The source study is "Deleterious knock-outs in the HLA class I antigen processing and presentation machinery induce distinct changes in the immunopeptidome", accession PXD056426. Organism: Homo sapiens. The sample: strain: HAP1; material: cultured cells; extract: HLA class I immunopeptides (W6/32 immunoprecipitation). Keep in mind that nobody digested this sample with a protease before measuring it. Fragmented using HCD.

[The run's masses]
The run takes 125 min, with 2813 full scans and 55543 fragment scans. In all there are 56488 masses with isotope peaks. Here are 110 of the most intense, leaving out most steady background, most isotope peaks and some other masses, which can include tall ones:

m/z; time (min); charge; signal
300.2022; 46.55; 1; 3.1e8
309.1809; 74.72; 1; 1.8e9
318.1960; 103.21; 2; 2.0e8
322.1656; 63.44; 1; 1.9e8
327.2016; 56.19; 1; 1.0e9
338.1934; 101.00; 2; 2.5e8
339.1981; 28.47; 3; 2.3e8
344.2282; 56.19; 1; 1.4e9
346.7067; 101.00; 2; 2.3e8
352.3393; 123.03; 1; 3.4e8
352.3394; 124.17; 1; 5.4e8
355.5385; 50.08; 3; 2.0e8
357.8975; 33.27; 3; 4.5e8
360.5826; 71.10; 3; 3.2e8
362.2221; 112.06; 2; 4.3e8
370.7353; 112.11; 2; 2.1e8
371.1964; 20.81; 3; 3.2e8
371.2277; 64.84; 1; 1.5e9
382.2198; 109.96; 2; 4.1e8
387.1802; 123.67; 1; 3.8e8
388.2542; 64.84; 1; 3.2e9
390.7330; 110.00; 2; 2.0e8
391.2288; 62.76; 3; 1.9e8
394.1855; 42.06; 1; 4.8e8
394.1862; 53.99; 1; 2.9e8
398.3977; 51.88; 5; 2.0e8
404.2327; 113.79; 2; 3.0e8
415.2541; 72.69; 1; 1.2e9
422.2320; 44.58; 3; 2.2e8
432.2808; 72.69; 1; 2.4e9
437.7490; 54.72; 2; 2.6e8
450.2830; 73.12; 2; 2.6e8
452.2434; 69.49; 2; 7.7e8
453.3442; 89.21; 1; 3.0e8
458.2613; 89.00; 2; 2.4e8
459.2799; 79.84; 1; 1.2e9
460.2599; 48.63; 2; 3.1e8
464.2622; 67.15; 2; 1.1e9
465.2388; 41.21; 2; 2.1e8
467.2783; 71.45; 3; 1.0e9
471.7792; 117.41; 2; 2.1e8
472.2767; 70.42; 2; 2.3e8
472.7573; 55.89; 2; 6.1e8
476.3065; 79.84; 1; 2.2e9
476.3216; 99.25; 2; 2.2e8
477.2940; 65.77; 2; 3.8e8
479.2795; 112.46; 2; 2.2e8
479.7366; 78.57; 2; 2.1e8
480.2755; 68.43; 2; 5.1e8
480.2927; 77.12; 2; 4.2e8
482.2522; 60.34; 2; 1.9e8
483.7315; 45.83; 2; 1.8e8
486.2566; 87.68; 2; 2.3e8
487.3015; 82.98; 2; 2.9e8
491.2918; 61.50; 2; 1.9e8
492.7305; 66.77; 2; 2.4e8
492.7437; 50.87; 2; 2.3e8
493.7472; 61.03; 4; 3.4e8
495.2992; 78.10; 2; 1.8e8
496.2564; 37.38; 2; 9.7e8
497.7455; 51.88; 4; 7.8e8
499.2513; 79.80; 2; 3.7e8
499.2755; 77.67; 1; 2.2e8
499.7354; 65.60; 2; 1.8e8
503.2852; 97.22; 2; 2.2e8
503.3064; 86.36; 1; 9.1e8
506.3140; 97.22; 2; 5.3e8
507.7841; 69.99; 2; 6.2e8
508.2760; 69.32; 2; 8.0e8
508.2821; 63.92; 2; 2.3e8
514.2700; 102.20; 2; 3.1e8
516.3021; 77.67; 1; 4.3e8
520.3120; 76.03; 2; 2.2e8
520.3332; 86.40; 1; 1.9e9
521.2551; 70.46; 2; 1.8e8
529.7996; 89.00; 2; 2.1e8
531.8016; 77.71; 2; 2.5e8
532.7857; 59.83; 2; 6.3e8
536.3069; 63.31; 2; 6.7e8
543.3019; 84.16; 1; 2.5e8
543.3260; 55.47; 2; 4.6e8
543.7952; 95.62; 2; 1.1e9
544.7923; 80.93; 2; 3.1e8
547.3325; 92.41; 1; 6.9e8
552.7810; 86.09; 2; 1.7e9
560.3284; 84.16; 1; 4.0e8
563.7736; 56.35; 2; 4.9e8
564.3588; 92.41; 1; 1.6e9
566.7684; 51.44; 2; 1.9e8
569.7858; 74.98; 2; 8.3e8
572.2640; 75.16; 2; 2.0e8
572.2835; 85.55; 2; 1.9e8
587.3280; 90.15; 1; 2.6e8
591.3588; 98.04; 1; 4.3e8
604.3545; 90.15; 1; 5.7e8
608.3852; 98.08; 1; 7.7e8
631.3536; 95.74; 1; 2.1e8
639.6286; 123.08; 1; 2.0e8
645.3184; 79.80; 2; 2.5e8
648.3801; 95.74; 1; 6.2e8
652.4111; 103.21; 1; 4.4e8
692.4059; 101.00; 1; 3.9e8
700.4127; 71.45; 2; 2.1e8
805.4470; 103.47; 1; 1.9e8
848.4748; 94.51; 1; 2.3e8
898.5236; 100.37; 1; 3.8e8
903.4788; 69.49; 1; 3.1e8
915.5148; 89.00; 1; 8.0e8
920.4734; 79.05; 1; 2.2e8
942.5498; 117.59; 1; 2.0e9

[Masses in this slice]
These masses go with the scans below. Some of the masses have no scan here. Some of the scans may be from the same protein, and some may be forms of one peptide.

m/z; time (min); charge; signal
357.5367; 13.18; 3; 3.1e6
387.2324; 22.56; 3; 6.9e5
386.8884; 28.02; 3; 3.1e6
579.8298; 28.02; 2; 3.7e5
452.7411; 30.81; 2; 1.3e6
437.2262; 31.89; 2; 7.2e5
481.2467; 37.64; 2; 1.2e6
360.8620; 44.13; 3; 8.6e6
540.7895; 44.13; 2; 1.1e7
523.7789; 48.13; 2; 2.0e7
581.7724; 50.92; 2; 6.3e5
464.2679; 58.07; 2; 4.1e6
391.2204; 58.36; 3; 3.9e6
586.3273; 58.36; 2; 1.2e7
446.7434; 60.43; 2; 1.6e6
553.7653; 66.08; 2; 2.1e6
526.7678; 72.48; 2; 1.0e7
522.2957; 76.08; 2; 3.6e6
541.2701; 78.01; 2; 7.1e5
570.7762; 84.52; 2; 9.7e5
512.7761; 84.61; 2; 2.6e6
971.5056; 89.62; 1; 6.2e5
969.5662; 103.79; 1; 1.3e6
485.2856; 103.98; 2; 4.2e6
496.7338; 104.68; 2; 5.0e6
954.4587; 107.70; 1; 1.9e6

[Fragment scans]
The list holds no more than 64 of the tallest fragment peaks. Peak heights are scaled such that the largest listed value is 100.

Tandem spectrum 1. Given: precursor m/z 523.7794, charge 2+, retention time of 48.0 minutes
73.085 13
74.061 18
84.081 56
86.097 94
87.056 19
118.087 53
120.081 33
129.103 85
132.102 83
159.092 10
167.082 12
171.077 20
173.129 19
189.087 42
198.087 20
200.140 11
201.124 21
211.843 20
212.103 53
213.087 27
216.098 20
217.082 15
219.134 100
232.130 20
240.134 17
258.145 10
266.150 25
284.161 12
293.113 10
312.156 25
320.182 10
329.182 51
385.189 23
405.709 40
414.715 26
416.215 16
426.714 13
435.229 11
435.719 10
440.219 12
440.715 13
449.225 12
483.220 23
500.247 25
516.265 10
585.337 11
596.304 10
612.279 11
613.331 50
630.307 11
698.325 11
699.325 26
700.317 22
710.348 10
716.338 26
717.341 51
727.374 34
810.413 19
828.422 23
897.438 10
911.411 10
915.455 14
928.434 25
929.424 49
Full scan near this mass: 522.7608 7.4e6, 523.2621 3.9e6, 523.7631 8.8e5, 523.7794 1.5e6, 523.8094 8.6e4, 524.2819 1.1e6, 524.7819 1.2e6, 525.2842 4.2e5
Interpretation: KEAGNINTSL [99%]
From: Kinesin-like protein KIF20A (KIF20A, O95235)
Annotated peaks: imm T = 74.061, imm K-NH3 = 84.081, imm L/I = 86.097, imm N = 87.056, y1 = 132.102, internal TS-H2O = 171.077, internal TS = 189.087, internal NT-H2O = 198.087, y2-H2O = 201.124, internal NT = 216.098, y2 = 219.134, b2-H2O = 240.134, b2 = 258.145, b3-NH3 = 312.156, y3 = 320.182, b3 = 329.182, b8-H2O²⁺ = 405.709, b8²⁺ = 414.715, y4-H2O = 416.215, b9-H2O²⁺ = 449.225, b5-NH3 = 483.220, b5 = 500.247, a6 = 585.337, b6-NH3 = 596.304, b6 = 613.331, b7-NH3 = 710.348, b7 = 727.374, b8-H2O = 810.413, b8 = 828.422, b9-H2O = 897.438, b9 = 915.455

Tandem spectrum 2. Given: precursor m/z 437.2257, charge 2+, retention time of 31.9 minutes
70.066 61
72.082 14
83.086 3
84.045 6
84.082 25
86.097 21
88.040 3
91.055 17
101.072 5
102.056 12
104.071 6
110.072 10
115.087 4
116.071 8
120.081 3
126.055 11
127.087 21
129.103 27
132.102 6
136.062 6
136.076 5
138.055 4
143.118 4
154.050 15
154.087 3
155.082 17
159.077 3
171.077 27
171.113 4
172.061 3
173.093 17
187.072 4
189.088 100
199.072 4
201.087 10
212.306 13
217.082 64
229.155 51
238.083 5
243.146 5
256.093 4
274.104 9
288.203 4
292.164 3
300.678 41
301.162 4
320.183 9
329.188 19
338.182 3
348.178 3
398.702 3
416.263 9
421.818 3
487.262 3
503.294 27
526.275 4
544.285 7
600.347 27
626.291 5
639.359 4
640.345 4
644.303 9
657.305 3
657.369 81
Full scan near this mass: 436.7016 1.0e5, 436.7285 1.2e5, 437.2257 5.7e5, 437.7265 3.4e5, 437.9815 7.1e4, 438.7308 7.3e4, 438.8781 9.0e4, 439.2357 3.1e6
Interpretation: SEGPSQRL [99%]
From: Disks large-associated protein 5 (DLGAP5, Q15398)
Annotated peaks: imm P = 70.066, imm E-H2O = 84.045, imm L/I = 86.097, imm Q = 101.072, imm E = 102.056, internal GP-CO = 127.087, y1 = 132.102, internal GP = 155.082, internal EG-CO = 159.077, internal EG = 187.072, a2 = 189.088, b2-H2O = 199.072, b2 = 217.082, y4-H2O²⁺ = 243.146, b3-H2O = 256.093, b3 = 274.104, y2 = 288.203, y5-NH3²⁺ = 292.164, y5²⁺ = 300.678, y6-H2O²⁺ = 320.183, y6²⁺ = 329.188, y3 = 416.263, y4 = 503.294, y5 = 600.347, y6-H2O = 639.359, y6-NH3 = 640.345, y6 = 657.369

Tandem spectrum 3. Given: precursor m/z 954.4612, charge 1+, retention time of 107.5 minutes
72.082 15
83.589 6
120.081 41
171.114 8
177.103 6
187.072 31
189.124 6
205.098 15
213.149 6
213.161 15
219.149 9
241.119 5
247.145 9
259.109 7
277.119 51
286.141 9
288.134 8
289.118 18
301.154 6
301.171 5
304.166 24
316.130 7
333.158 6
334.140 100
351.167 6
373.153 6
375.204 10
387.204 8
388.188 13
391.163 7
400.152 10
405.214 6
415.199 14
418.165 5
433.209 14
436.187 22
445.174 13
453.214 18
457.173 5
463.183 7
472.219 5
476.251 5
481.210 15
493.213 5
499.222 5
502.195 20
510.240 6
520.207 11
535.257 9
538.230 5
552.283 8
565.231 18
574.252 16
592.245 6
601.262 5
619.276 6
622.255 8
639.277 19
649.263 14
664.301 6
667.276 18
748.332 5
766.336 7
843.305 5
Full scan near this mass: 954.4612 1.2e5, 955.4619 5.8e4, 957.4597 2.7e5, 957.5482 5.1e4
Interpretation: GEFEGFVAV [99%]
From: Dipeptidyl peptidase 3 (DPP3, Q9NY33)
Annotated peaks: imm V = 72.082, imm F = 120.081, y2-H2O = 171.114, b2 = 187.072, y2 = 189.124, internal GFV = 304.166, b3 = 334.140, internal GFVA = 375.204, internal EGFV = 433.209, b4-H2O = 445.174, b4 = 463.183, internal FEGF = 481.210, b5-H2O = 502.195, b5 = 520.207, a6 = 639.277, b6-H2O = 649.263, b6 = 667.276, b7-H2O = 748.332, b7 = 766.336

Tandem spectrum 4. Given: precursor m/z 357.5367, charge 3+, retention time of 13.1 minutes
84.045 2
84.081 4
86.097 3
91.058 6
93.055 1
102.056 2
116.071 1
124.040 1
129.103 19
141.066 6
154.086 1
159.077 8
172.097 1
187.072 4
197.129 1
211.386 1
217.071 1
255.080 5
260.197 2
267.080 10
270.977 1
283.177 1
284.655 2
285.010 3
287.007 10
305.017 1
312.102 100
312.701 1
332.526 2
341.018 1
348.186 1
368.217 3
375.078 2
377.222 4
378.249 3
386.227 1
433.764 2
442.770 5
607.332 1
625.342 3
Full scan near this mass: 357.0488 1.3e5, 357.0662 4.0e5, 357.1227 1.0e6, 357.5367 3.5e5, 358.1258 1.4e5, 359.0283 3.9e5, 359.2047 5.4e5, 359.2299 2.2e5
Interpretation: none found

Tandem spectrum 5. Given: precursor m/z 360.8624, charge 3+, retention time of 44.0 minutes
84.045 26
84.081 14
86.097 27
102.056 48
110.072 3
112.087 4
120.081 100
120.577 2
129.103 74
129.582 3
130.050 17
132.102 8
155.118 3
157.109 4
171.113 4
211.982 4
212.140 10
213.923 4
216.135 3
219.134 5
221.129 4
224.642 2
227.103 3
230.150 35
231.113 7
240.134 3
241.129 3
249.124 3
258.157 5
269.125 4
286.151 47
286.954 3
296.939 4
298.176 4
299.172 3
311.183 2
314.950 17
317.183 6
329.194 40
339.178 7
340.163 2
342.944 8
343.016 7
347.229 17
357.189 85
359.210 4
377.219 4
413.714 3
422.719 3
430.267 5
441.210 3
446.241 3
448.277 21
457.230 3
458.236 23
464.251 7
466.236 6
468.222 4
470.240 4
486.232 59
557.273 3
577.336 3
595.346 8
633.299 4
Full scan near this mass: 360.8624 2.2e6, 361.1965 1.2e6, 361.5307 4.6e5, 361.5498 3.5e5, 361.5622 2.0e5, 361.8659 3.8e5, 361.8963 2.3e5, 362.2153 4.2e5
Interpretation: REAEFTKSI [99%]
From: Signal peptidase complex subunit 2 (SPCS2, Q15005)
Annotated peaks: imm E-H2O = 84.045, imm K-NH3 = 84.081, imm L/I = 86.097, imm E = 102.056, imm R-NH3 = 112.087, imm F = 120.081, y1 = 132.102, internal TK-H2O = 212.140, internal KS = 216.135, y2 = 219.134, internal FT-CO = 221.129, y4²⁺ = 224.642, internal TK = 230.150, internal FT-H2O = 231.113, internal FT = 249.124, a2 = 258.157, b2-NH3 = 269.125, b2 = 286.151, y5²⁺ = 298.176, internal TKS-H2O = 299.172, internal TKS = 317.183, a3 = 329.194, b3-H2O = 339.178, b3-NH3 = 340.163, y3 = 347.229, b3 = 357.189, internal FTK-H2O = 359.210, internal FTK = 377.219, b7-H2O²⁺ = 422.719, y4-H2O = 430.267, y4 = 448.277, a4 = 458.236, internal FTKS = 464.251, b8-H2O²⁺ = 466.236, b4-H2O = 468.222, b4 = 486.232, y5-H2O = 577.336, y5 = 595.346, b5 = 633.299

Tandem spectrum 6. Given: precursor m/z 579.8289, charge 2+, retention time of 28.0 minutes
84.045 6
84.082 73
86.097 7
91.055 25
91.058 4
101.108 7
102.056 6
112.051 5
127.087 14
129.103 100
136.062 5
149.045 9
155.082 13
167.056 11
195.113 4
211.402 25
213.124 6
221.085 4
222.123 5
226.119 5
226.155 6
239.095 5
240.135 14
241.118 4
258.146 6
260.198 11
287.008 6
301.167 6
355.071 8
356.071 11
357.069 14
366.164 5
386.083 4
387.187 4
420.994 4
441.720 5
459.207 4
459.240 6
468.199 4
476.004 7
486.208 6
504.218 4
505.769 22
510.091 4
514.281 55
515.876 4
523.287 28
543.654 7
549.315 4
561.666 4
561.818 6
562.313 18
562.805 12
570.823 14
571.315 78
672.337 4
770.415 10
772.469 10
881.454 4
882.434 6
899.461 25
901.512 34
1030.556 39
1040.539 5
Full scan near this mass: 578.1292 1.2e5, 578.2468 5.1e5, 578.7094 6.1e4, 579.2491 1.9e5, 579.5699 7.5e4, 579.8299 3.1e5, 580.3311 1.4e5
Interpretation: KEEERLNKL [99%]
From: Very-long-chain (3R)-3-hydroxyacyl-CoA dehydratase 3 (HACD3, Q9P035)
Annotated peaks: imm E-H2O = 84.045, imm K-NH3 = 84.082, imm L/I = 86.097, a1 = 101.108, imm E = 102.056, b2-H2O = 240.135, b2-NH3 = 241.118, b2 = 258.146, y2 = 260.198, b3 = 387.187, b7-NH3²⁺ = 441.720, b8-NH3²⁺ = 505.769, b8²⁺ = 514.281, precursor-H2O²⁺ = 570.823, precursor-NH3²⁺ = 571.315, b5 = 672.337, y6 = 772.469, b7-H2O = 881.454, b7-NH3 = 882.434, b7 = 899.461, y7 = 901.512, y8 = 1030.556

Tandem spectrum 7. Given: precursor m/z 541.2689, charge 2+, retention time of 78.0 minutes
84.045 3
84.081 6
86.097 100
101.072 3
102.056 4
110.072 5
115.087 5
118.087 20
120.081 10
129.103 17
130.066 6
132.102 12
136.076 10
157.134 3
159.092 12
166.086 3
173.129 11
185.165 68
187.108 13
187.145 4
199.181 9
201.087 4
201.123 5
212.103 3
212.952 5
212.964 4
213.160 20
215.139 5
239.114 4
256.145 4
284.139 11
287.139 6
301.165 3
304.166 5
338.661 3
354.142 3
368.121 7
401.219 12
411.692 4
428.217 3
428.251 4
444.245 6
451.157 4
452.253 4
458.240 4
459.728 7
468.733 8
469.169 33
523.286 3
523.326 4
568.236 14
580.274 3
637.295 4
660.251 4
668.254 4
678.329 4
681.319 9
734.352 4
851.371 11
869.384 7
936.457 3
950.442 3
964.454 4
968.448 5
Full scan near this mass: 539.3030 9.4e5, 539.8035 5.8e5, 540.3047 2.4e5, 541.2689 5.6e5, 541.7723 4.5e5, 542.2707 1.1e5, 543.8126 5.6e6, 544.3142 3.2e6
Interpretation: IVDDHTPWV [99%]
From: Putative lipid scramblase CLPTM1 (CLPTM1, O96005)
Annotated peaks: imm L/I = 86.097, imm H = 110.072, y1 = 118.087, imm W = 159.092, a2 = 185.165, b2 = 213.160, internal HT = 239.114, internal PW-CO = 256.145, internal PW = 284.139, y2 = 304.166, internal DHT = 354.142, internal DDH = 368.121, y3 = 401.219, internal DDHT = 469.169, b5 = 580.274, b6 = 681.319, y7-H2O = 851.371, y7 = 869.384, a8 = 936.457, y8-H2O = 950.442, b8 = 964.454, y8 = 968.448

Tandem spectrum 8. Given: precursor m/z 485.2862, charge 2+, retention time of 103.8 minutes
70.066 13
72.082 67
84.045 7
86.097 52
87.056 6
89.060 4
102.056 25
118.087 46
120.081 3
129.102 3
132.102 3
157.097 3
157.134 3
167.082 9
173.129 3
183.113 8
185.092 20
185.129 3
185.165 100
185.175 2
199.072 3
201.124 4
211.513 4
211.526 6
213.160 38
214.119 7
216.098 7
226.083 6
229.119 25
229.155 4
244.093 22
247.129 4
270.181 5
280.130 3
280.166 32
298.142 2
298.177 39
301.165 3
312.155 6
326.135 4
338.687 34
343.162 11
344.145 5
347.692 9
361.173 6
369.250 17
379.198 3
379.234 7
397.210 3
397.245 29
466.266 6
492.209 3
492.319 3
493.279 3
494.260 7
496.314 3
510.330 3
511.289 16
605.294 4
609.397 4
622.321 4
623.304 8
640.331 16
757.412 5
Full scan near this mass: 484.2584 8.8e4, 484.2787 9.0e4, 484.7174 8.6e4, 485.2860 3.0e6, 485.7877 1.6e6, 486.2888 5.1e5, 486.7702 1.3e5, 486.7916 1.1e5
Interpretation: VLPSIVNEV [99%]
From: Prohibitin-2 (PHB2, Q99623)
Annotated peaks: imm P = 70.066, imm V = 72.082, imm E-H2O = 84.045, imm L/I = 86.097, imm N = 87.056, imm E = 102.056, y1 = 118.087, internal PS-CO = 157.097, internal PS-H2O = 167.082, internal SI-CO = 173.129, internal SI-H2O = 183.113, internal PS = 185.092, a2 = 185.165, internal SI = 201.124, b2 = 213.160, internal VN = 214.119, internal NE-CO = 216.098, internal NE-H2O = 226.083, y2-H2O = 229.119, internal NE = 244.093, y2 = 247.129, internal LPS-H2O = 280.166, internal LPS = 298.177, y3-H2O = 343.162, y3-NH3 = 344.145, y3 = 361.173, a4 = 369.250, b4-H2O = 379.234, b4 = 397.245, b5-H2O = 492.319, b5 = 510.330, internal PSIVN = 511.289, b6 = 609.397, internal PSIVNE = 640.331, y7 = 757.412

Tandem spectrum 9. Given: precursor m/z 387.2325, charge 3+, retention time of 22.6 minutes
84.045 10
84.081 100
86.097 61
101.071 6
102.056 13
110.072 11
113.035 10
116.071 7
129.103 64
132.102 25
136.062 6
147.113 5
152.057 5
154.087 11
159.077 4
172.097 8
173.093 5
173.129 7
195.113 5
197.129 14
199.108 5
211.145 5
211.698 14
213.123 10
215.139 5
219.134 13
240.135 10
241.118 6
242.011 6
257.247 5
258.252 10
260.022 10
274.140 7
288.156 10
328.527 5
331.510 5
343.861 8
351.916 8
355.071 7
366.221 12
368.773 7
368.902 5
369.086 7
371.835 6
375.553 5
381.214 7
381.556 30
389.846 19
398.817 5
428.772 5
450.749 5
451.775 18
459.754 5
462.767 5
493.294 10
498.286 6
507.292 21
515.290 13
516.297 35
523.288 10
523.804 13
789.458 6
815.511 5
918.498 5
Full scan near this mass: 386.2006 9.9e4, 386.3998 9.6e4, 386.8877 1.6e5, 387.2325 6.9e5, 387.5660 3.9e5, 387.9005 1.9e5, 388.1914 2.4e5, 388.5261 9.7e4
Interpretation: KESALRKQSL [99%]
From: Transforming acidic coiled-coil-containing protein 3 (TACC3, Q9Y6A5)
Annotated peaks: imm E-H2O = 84.045, imm K-NH3 = 84.081, imm L/I = 86.097, imm Q = 101.071, imm E = 102.056, y1 = 132.102, b3²⁺ = 173.093, y2 = 219.134, b2-H2O = 240.135, b2-NH3 = 241.118, precursor-NH3³⁺ = 381.556, y8²⁺ = 451.775, b8-NH3²⁺ = 462.767, y9-H2O²⁺ = 507.292, y9²⁺ = 516.297, y7 = 815.511

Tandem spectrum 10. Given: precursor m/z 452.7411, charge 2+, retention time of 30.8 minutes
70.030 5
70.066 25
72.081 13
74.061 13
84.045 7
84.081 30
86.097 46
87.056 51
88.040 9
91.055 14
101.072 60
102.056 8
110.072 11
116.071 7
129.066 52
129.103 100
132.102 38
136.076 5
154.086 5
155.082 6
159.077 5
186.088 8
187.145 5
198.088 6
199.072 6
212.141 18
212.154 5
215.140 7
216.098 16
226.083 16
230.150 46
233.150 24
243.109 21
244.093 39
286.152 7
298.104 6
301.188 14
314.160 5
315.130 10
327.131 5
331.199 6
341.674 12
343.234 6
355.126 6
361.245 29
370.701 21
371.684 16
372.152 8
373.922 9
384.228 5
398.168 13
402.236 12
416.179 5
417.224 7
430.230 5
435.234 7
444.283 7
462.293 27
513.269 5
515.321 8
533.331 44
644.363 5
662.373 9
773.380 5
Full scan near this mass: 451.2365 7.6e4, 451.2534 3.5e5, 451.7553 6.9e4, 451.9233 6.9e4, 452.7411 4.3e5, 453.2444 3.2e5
Interpretation: GANEATKTL [99%]
From: NHP2-like protein 1 (SNU13, P55769)
Annotated peaks: imm T = 74.061, imm E-H2O = 84.045, imm K-NH3 = 84.081, imm L/I = 86.097, imm N = 87.056, a2 = 101.072, imm E = 102.056, b2 = 129.066, y1 = 132.102, y2-H2O = 215.140, b3-NH3 = 226.083, y2 = 233.150, b3 = 243.109, internal ATK = 301.188, internal ANE = 315.130, internal TKT = 331.199, y3-H2O = 343.234, b4-NH3 = 355.126, y3 = 361.245, b4 = 372.152, internal ATKT = 402.236, internal NEAT = 416.179, internal EATK = 430.230, y4-H2O = 444.283, y4 = 462.293, y5-H2O = 515.321, y5 = 533.331, y6-H2O = 644.363, y6 = 662.373, b8 = 773.380

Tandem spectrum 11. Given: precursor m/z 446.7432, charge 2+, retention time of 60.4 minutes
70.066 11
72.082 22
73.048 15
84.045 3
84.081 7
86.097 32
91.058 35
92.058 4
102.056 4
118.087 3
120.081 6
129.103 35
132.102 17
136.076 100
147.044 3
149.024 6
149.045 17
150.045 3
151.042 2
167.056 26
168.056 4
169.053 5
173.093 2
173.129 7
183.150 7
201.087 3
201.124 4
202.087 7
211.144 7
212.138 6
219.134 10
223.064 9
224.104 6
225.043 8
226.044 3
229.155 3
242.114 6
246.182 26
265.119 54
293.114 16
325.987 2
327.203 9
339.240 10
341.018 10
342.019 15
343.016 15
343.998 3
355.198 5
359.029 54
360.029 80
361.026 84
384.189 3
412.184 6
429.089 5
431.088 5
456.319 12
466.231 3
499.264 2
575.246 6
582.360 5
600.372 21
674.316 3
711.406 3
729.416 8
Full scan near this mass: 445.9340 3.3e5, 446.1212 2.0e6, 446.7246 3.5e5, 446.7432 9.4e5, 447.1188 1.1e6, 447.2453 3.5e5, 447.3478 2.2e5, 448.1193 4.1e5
Interpretation: YEGSPIKV [99%]
From: Nucleophosmin (NPM1, P06748)
Annotated peaks: imm P = 70.066, imm V = 72.082, imm E-H2O = 84.045, imm K-NH3 = 84.081, imm L/I = 86.097, imm E = 102.056, y1 = 118.087, imm Y = 136.076, internal GSP-H2O = 224.104, y2-NH3 = 229.155, internal GSP = 242.114, y2 = 246.182, a2 = 265.119, b2 = 293.114, internal PIK = 339.240, internal GSPI = 355.198, y4 = 456.319, y6-H2O = 582.360, y6 = 600.372, y7-H2O = 711.406, y7 = 729.416

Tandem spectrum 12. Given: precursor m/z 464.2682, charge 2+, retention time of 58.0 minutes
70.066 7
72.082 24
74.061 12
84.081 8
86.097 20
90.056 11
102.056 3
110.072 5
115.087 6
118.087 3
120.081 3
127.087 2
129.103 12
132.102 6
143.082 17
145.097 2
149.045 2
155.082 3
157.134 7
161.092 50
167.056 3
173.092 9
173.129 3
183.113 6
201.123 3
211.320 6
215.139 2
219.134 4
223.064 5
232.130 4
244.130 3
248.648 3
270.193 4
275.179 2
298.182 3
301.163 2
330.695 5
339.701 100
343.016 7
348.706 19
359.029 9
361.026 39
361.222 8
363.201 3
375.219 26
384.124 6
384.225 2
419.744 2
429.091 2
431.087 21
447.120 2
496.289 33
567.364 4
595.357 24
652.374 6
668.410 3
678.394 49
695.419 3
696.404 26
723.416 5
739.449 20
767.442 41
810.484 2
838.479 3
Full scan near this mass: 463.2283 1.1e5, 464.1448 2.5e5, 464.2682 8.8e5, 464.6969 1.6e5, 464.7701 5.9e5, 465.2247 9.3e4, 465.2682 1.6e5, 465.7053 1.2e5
Interpretation: RLEPVTAAA [98%]
From: Leucine-rich repeats and immunoglobulin-like domains protein 1 (LRIG1, Q96JA1)
Annotated peaks: imm P = 70.066, imm V = 72.082, imm T = 74.061, imm L/I = 86.097, y1 = 90.056, imm E = 102.056, y2-H2O = 143.082, internal TA-CO = 145.097, internal TA-H2O = 155.082, y2 = 161.092, internal TA = 173.092, internal VT-CO = 173.129, internal VT-H2O = 183.113, internal VT = 201.123, y3 = 232.130, internal TAA = 244.130, b4²⁺ = 248.648, b2 = 270.193, b5²⁺ = 298.182, b6-H2O²⁺ = 339.701, b6²⁺ = 348.706, b7-H2O²⁺ = 375.219, b7²⁺ = 384.225, b8²⁺ = 419.744, b4 = 496.289, a5 = 567.364, b5 = 595.357, a6 = 668.410, b6-H2O = 678.394, b6 = 696.404, a7 = 739.449, b7 = 767.442, a8 = 810.484, b8 = 838.479

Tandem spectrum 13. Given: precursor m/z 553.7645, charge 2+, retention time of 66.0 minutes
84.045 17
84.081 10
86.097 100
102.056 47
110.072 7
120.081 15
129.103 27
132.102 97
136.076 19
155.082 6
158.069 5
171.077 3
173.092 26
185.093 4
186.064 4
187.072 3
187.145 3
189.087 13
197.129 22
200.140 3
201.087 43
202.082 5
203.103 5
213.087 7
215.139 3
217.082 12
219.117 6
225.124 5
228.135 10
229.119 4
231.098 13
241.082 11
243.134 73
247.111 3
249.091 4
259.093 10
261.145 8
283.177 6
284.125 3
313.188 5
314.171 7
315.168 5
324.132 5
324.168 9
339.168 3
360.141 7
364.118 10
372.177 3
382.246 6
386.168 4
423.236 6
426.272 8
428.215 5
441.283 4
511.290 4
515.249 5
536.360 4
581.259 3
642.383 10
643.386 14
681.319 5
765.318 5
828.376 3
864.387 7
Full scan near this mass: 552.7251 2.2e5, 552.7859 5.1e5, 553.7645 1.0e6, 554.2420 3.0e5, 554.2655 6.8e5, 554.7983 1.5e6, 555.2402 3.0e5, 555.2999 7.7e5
Interpretation: AELNSTTEEL [99%]
From: Kinesin-like protein KIF20A (KIF20A, O95235)
Annotated peaks: imm E-H2O = 84.045, imm L/I = 86.097, imm E = 102.056, y1 = 132.102, internal ST-H2O = 171.077, a2 = 173.092, internal TT-H2O = 185.093, internal ST = 189.087, internal LN-CO = 200.140, b2 = 201.087, internal NS = 202.082, internal TT = 203.103, internal TE-H2O = 213.087, internal LN = 228.135, internal TE = 231.098, internal EE-H2O = 241.082, y2-H2O = 243.134, internal EE = 259.093, y2 = 261.145, b3 = 314.171, internal LNS = 315.168, internal TEE = 360.141, y3-H2O = 372.177, b4 = 428.215, b5 = 515.249, b8-H2O = 828.376

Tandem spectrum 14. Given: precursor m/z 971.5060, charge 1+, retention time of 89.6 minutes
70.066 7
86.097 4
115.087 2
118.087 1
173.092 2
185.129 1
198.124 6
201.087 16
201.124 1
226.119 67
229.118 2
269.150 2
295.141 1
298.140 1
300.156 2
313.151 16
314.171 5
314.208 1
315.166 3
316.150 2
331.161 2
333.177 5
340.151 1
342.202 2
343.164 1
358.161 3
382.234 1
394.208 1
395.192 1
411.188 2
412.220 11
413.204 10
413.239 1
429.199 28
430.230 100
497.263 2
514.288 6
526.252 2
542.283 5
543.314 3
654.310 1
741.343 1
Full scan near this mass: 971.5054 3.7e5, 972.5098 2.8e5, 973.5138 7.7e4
Interpretation: AELDIPQSV [99%]
From: Putative lipid scramblase CLPTM1 (CLPTM1, O96005)
Annotated peaks: imm P = 70.066, imm L/I = 86.097, y1 = 118.087, a2 = 173.092, internal PQ-CO = 198.124, b2 = 201.087, internal LD-CO = 201.124, internal PQ = 226.119, internal LD = 229.118, internal PQS-H2O = 295.141, internal PQS = 313.151, b3 = 314.171, y3-H2O = 315.166, y3 = 333.177, internal ELD-H2O = 340.151, internal LDI = 342.202, internal ELD = 358.161, b4-H2O = 411.188, y4-H2O = 412.220, y4-NH3 = 413.204, b4 = 429.199, y4 = 430.230, a5 = 514.288, b5 = 542.283, y5 = 543.314

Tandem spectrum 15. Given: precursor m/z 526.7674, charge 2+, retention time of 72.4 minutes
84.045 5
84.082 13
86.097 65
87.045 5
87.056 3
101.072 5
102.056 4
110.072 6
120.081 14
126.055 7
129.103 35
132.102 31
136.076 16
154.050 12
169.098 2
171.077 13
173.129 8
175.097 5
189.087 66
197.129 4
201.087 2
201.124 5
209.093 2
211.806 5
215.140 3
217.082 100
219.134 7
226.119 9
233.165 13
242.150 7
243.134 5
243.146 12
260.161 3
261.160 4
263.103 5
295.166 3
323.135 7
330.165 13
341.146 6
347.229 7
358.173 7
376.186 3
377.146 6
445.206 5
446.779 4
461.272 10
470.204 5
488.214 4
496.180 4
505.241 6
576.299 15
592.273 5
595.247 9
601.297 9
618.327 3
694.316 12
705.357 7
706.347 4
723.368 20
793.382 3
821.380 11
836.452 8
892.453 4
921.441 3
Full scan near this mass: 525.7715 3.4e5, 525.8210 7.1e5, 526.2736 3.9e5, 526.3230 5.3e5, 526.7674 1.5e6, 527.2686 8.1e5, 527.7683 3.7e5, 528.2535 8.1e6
Interpretation: SELFDNKSL [99%]
From: Disks large-associated protein 5 (DLGAP5, Q15398)
Annotated peaks: imm E-H2O = 84.045, imm K-NH3 = 84.082, imm L/I = 86.097, imm N = 87.056, imm E = 102.056, imm F = 120.081, y1 = 132.102, a2 = 189.087, y2-H2O = 201.124, internal EL-CO = 215.140, b2 = 217.082, y2 = 219.134, internal LF-CO = 233.165, internal EL = 243.134, internal NK = 243.146, internal LF = 261.160, internal FD = 263.103, b3 = 330.165, y3 = 347.229, internal DNK = 358.173, internal LFD = 376.186, internal FDN = 377.146, internal DNKS = 445.206, y4 = 461.272, internal FDNK = 505.241, y5 = 576.299, y6-H2O = 705.357, y6-NH3 = 706.347, y6 = 723.368, y7 = 836.452, b8 = 921.441

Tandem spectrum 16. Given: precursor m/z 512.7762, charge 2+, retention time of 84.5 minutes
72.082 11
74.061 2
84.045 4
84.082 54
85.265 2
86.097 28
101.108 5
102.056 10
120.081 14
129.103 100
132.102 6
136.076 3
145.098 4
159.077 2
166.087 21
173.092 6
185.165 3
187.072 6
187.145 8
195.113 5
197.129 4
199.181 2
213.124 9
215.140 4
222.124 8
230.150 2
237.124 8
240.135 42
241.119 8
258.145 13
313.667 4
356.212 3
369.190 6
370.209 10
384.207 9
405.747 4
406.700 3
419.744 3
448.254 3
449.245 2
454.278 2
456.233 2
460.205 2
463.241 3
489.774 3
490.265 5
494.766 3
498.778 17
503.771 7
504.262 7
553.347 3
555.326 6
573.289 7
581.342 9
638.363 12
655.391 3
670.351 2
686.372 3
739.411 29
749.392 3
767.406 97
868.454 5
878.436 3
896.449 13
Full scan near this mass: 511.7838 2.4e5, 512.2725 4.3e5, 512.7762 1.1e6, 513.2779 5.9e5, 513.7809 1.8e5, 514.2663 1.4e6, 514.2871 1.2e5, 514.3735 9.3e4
Interpretation: KEESRKFT [80%] or other [20%]
Annotated peaks: imm T = 74.061, imm E-H2O = 84.045, imm K-NH3 = 84.082, a1 = 101.108, y1-H2O = 102.056, imm F = 120.081, a2 = 230.150, b2-H2O = 240.135, b2-NH3 = 241.119, b2 = 258.145, y6²⁺ = 384.207, precursor-H2O²⁺ = 503.771, precursor-NH3²⁺ = 504.262, y5 = 638.363, y6-H2O = 749.392, y6 = 767.406, y7-H2O = 878.436, y7 = 896.449

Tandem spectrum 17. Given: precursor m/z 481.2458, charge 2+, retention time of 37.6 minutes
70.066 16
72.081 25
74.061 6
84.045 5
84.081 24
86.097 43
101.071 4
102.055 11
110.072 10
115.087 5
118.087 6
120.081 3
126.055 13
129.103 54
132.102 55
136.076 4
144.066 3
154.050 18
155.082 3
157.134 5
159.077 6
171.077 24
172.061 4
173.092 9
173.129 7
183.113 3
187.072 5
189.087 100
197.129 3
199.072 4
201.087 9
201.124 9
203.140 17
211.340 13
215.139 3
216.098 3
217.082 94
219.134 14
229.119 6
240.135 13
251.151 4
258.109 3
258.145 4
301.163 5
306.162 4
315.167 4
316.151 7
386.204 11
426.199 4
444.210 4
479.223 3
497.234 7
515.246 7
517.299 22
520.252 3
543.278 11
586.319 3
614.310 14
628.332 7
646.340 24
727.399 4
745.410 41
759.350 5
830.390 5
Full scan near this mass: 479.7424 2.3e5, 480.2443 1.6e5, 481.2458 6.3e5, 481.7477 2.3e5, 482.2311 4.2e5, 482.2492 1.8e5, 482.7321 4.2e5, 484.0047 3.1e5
Interpretation: SEVEKGEAL [99%]
From: Coiled-coil domain-containing protein 171 (CCDC171, Q6TFL3)
Annotated peaks: imm V = 72.081, imm E-H2O = 84.045, imm K-NH3 = 84.081, imm L/I = 86.097, imm E = 102.055, y1 = 132.102, internal GE-CO = 159.077, internal EA-CO = 173.092, internal GE = 187.072, a2 = 189.087, b2-H2O = 199.072, internal EA = 201.087, internal EV-CO = 201.124, y2 = 203.140, b2 = 217.082, internal EV = 229.119, internal EK-H2O = 240.135, internal GEA = 258.109, internal EK = 258.145, internal EKG = 315.167, b3 = 316.151, internal KGEA = 386.204, internal EKGE = 444.210, y5 = 517.299, y6-H2O = 628.332, y6 = 646.340, y7-H2O = 727.399, y7 = 745.410, b7 = 759.350, b8 = 830.390

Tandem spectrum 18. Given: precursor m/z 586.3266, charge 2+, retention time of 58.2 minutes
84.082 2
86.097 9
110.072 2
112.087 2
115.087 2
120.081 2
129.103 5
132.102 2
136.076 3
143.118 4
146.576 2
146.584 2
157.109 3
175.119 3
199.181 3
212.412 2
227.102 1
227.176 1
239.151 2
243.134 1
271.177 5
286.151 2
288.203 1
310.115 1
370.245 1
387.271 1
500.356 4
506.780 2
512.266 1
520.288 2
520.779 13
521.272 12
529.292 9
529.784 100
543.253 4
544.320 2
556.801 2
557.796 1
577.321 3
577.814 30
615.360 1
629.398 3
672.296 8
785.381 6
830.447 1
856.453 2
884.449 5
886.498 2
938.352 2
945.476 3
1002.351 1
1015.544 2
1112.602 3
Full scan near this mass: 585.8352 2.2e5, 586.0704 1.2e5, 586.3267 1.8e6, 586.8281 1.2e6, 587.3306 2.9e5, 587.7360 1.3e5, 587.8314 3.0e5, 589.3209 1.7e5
Interpretation: REQEEIVRL [99%]
From: Intersectin-2 (ITSN2, Q9NZM3)
Annotated peaks: imm L/I = 86.097, imm R-NH3 = 112.087, y1 = 132.102, y2-NH3 = 271.177, b2 = 286.151, y2 = 288.203, y3-NH3 = 370.245, y3 = 387.271, y4 = 500.356, b8-NH3²⁺ = 512.266, b8²⁺ = 520.779, b4 = 543.253, precursor-H2O²⁺ = 577.321, precursor-NH3²⁺ = 577.814, y5 = 629.398, b5 = 672.296, b6 = 785.381, a7 = 856.453, b7 = 884.449, y7 = 886.498, y8 = 1015.544

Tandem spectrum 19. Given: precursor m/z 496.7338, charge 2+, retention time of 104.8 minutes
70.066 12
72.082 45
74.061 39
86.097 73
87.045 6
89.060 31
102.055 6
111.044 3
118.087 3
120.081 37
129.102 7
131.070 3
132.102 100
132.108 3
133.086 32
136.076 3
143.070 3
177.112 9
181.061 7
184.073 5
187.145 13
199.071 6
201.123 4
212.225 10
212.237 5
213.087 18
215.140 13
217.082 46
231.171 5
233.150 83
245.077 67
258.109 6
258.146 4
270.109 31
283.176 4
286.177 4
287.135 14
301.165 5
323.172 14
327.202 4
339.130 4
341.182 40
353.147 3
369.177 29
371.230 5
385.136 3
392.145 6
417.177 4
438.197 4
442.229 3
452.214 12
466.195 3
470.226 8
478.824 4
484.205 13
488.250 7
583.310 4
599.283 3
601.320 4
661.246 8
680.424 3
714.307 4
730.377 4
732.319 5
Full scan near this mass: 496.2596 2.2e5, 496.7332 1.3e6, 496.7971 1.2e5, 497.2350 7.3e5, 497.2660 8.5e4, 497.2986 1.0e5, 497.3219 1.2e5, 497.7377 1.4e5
Interpretation: DEFPDGVTL [99%]
From: Bromodomain adjacent to zinc finger domain protein 1A (BAZ1A, Q9NRL2)
Annotated peaks: imm P = 70.066, imm V = 72.082, imm T = 74.061, imm L/I = 86.097, imm E = 102.055, imm F = 120.081, y1 = 132.102, internal VT = 201.123, internal PD = 213.087, y2-H2O = 215.140, a2 = 217.082, y2 = 233.150, b2 = 245.077, internal GVT = 258.146, internal PDG = 270.109, internal PDGV = 369.177, y4-H2O = 371.230, b3 = 392.145, internal FPDG = 417.177, internal PDGVT = 470.226, y6-H2O = 583.310, y6 = 601.320, b6 = 661.246, y7-H2O = 730.377

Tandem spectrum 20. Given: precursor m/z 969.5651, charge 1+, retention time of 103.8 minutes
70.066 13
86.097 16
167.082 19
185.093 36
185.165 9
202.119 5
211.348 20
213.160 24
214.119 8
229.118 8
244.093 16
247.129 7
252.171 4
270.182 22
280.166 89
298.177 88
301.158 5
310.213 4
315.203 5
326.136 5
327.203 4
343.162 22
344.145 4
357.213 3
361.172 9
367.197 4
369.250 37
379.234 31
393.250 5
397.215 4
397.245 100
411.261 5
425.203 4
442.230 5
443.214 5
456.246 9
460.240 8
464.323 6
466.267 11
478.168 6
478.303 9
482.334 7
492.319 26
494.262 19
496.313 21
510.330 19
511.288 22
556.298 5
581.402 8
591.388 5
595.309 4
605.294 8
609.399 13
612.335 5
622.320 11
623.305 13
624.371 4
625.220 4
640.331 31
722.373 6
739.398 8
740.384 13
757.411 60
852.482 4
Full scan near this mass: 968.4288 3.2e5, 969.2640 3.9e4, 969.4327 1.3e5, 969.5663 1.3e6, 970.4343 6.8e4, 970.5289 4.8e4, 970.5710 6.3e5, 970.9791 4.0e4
Same neutral mass as scan 8, in a different charge state and at about the same time. The peaks in common include that scan's b2, b4, b5, b6, y2, y3 and y7.
Interpretation: VLPSIVNEV [99%]
From: Prohibitin-2 (PHB2, Q99623)
Annotated peaks: imm P = 70.066, imm L/I = 86.097, a2 = 185.165, b2 = 213.160, y2-H2O = 229.118, y2 = 247.129, internal LPS-H2O = 280.166, internal LPS = 298.177, b3 = 310.213, internal IVN = 327.203, y3-H2O = 343.162, y3 = 361.172, a4 = 369.250, b4-H2O = 379.234, b4 = 397.245, internal LPSI = 411.261, y4-H2O = 442.230, y4-NH3 = 443.214, internal IVNE = 456.246, y4 = 460.240, a5 = 482.334, b5-H2O = 492.319, b5 = 510.330, internal PSIVN = 511.288, y5-NH3 = 556.298, a6 = 581.402, b6-H2O = 591.388, b6 = 609.399, internal PSIVNE = 640.331, y7-H2O = 739.398, y7-NH3 = 740.384, y7 = 757.411, b8 = 852.482

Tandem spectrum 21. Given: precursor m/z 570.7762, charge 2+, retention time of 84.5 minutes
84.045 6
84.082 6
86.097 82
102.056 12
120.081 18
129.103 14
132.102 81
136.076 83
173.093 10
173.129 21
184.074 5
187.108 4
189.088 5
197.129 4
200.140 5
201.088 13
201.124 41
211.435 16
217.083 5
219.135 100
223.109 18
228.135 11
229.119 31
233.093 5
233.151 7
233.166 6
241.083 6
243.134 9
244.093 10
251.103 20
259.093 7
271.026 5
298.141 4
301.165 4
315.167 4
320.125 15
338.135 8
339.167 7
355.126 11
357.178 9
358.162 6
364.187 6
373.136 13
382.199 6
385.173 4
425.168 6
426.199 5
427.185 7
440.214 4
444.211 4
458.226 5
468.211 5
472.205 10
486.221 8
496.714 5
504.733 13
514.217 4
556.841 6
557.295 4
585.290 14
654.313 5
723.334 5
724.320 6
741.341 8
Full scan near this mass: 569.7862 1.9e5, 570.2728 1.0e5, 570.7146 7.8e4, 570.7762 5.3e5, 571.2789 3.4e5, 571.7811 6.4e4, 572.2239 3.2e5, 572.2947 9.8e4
Interpretation: VEENLSSYSL [99%]
From: Transforming acidic coiled-coil-containing protein 3 (TACC3, Q9Y6A5)
Annotated peaks: imm E-H2O = 84.045, imm L/I = 86.097, imm E = 102.056, y1 = 132.102, imm Y = 136.076, internal NL-CO = 200.140, a2 = 201.124, y2 = 219.135, internal SY-CO = 223.109, internal NL = 228.135, b2 = 229.119, internal SY-H2O = 233.093, internal EE-H2O = 241.083, internal EN = 244.093, internal SY = 251.103, internal EE = 259.093, internal NLS = 315.167, internal SSY-H2O = 320.125, internal SSY = 338.135, internal ENL-H2O = 339.167, internal EEN-H2O = 355.126, internal ENL = 357.178, b3 = 358.162, y3-H2O = 364.187, internal EEN = 373.136, y3 = 382.199, internal SSYS = 425.168, a4 = 444.211, b4 = 472.205, internal EENL = 486.221, a5 = 557.295, b5 = 585.290, b6-H2O = 654.313, b7-H2O = 741.341

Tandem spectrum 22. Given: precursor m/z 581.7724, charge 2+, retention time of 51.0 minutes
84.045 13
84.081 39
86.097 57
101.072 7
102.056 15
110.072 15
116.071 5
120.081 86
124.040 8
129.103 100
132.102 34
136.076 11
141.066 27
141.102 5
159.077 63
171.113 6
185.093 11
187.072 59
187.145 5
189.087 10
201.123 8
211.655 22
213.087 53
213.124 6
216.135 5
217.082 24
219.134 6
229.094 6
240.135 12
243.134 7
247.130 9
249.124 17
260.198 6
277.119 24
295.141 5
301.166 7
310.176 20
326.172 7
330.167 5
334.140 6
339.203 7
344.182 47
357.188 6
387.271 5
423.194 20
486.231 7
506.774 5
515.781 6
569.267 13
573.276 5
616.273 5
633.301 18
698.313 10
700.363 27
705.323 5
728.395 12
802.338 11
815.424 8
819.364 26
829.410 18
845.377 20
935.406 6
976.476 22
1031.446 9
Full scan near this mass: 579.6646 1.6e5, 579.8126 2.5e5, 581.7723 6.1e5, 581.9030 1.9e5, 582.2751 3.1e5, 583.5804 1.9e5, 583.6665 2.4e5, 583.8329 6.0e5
Interpretation: GEFEKNNPDL [99%]
From: Deoxyribonuclease TATDN1 (TATDN1, Q6P1N9)
Annotated peaks: imm E-H2O = 84.045, imm K-NH3 = 84.081, imm L/I = 86.097, imm E = 102.056, imm F = 120.081, y1 = 132.102, a2 = 159.077, internal PD-CO = 185.093, b2 = 187.072, internal PD = 213.087, internal NN = 229.094, y2 = 247.130, internal EF-CO = 249.124, internal EF = 277.119, y3-H2O = 326.172, b3 = 334.140, y3 = 344.182, internal KNN = 357.188, internal EKNN = 486.231, y6 = 700.363, b6 = 705.323, b7-NH3 = 802.338, b7 = 819.364, y7 = 829.410, y8 = 976.476, b9 = 1031.446

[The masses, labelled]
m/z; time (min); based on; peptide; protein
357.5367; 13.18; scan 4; unknown; -
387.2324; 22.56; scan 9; KESALRKQSL; TACC3
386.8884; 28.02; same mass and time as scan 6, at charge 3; KEEERLNKL; HACD3
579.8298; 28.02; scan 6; KEEERLNKL; HACD3
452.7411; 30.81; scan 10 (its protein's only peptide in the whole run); GANEATKTL; SNU13 (rests on one peptide)
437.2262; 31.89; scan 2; SEGPSQRL; DLGAP5
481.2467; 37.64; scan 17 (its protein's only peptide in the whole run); SEVEKGEAL; CCDC171 (rests on one peptide)
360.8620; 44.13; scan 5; REAEFTKSI; SPCS2
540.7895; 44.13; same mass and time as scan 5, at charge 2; REAEFTKSI; SPCS2
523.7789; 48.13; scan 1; KEAGNINTSL; KIF20A
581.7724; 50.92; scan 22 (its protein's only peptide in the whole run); GEFEKNNPDL; TATDN1 (rests on one peptide)
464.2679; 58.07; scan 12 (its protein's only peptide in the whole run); RLEPVTAAA; LRIG1 (rests on one peptide)
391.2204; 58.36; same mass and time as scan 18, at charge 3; REQEEIVRL; ITSN2
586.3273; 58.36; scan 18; REQEEIVRL; ITSN2
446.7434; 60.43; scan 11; YEGSPIKV; NPM1
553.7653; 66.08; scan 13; AELNSTTEEL; KIF20A
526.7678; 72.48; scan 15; SELFDNKSL; DLGAP5
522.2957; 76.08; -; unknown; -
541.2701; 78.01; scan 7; IVDDHTPWV; CLPTM1
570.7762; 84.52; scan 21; VEENLSSYSL; TACC3
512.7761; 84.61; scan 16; KEESRKFT (uncertain); -
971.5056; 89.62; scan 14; AELDIPQSV; CLPTM1
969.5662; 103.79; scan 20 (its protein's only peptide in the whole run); VLPSIVNEV; PHB2 (rests on one peptide)
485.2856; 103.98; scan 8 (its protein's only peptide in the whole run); VLPSIVNEV; PHB2 (rests on one peptide)
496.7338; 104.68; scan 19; DEFPDGVTL; BAZ1A
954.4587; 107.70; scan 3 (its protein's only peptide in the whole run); GEFEGFVAV; DPP3 (rests on one peptide)

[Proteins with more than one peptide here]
- Scans 1 and 13: 2 peptides of Kinesin-like protein KIF20A (KIF20A, O95235). These scans cover residues 425-434 and 701-710 of its 890 residues.
- Scans 2 and 15: 2 peptides of Disks large-associated protein 5 (DLGAP5, Q15398). These scans cover residues 630-637 and 789-797 of its 846 residues.
- Scans 7 and 14: 2 peptides of Putative lipid scramblase CLPTM1 (CLPTM1, O96005). These scans cover residues 150-158 and 246-254 of its 669 residues.
- Scans 9 and 21: 2 peptides of Transforming acidic coiled-coil-containing protein 3 (TACC3, Q9Y6A5). These scans cover residues 182-191 and 550-559 of its 838 residues.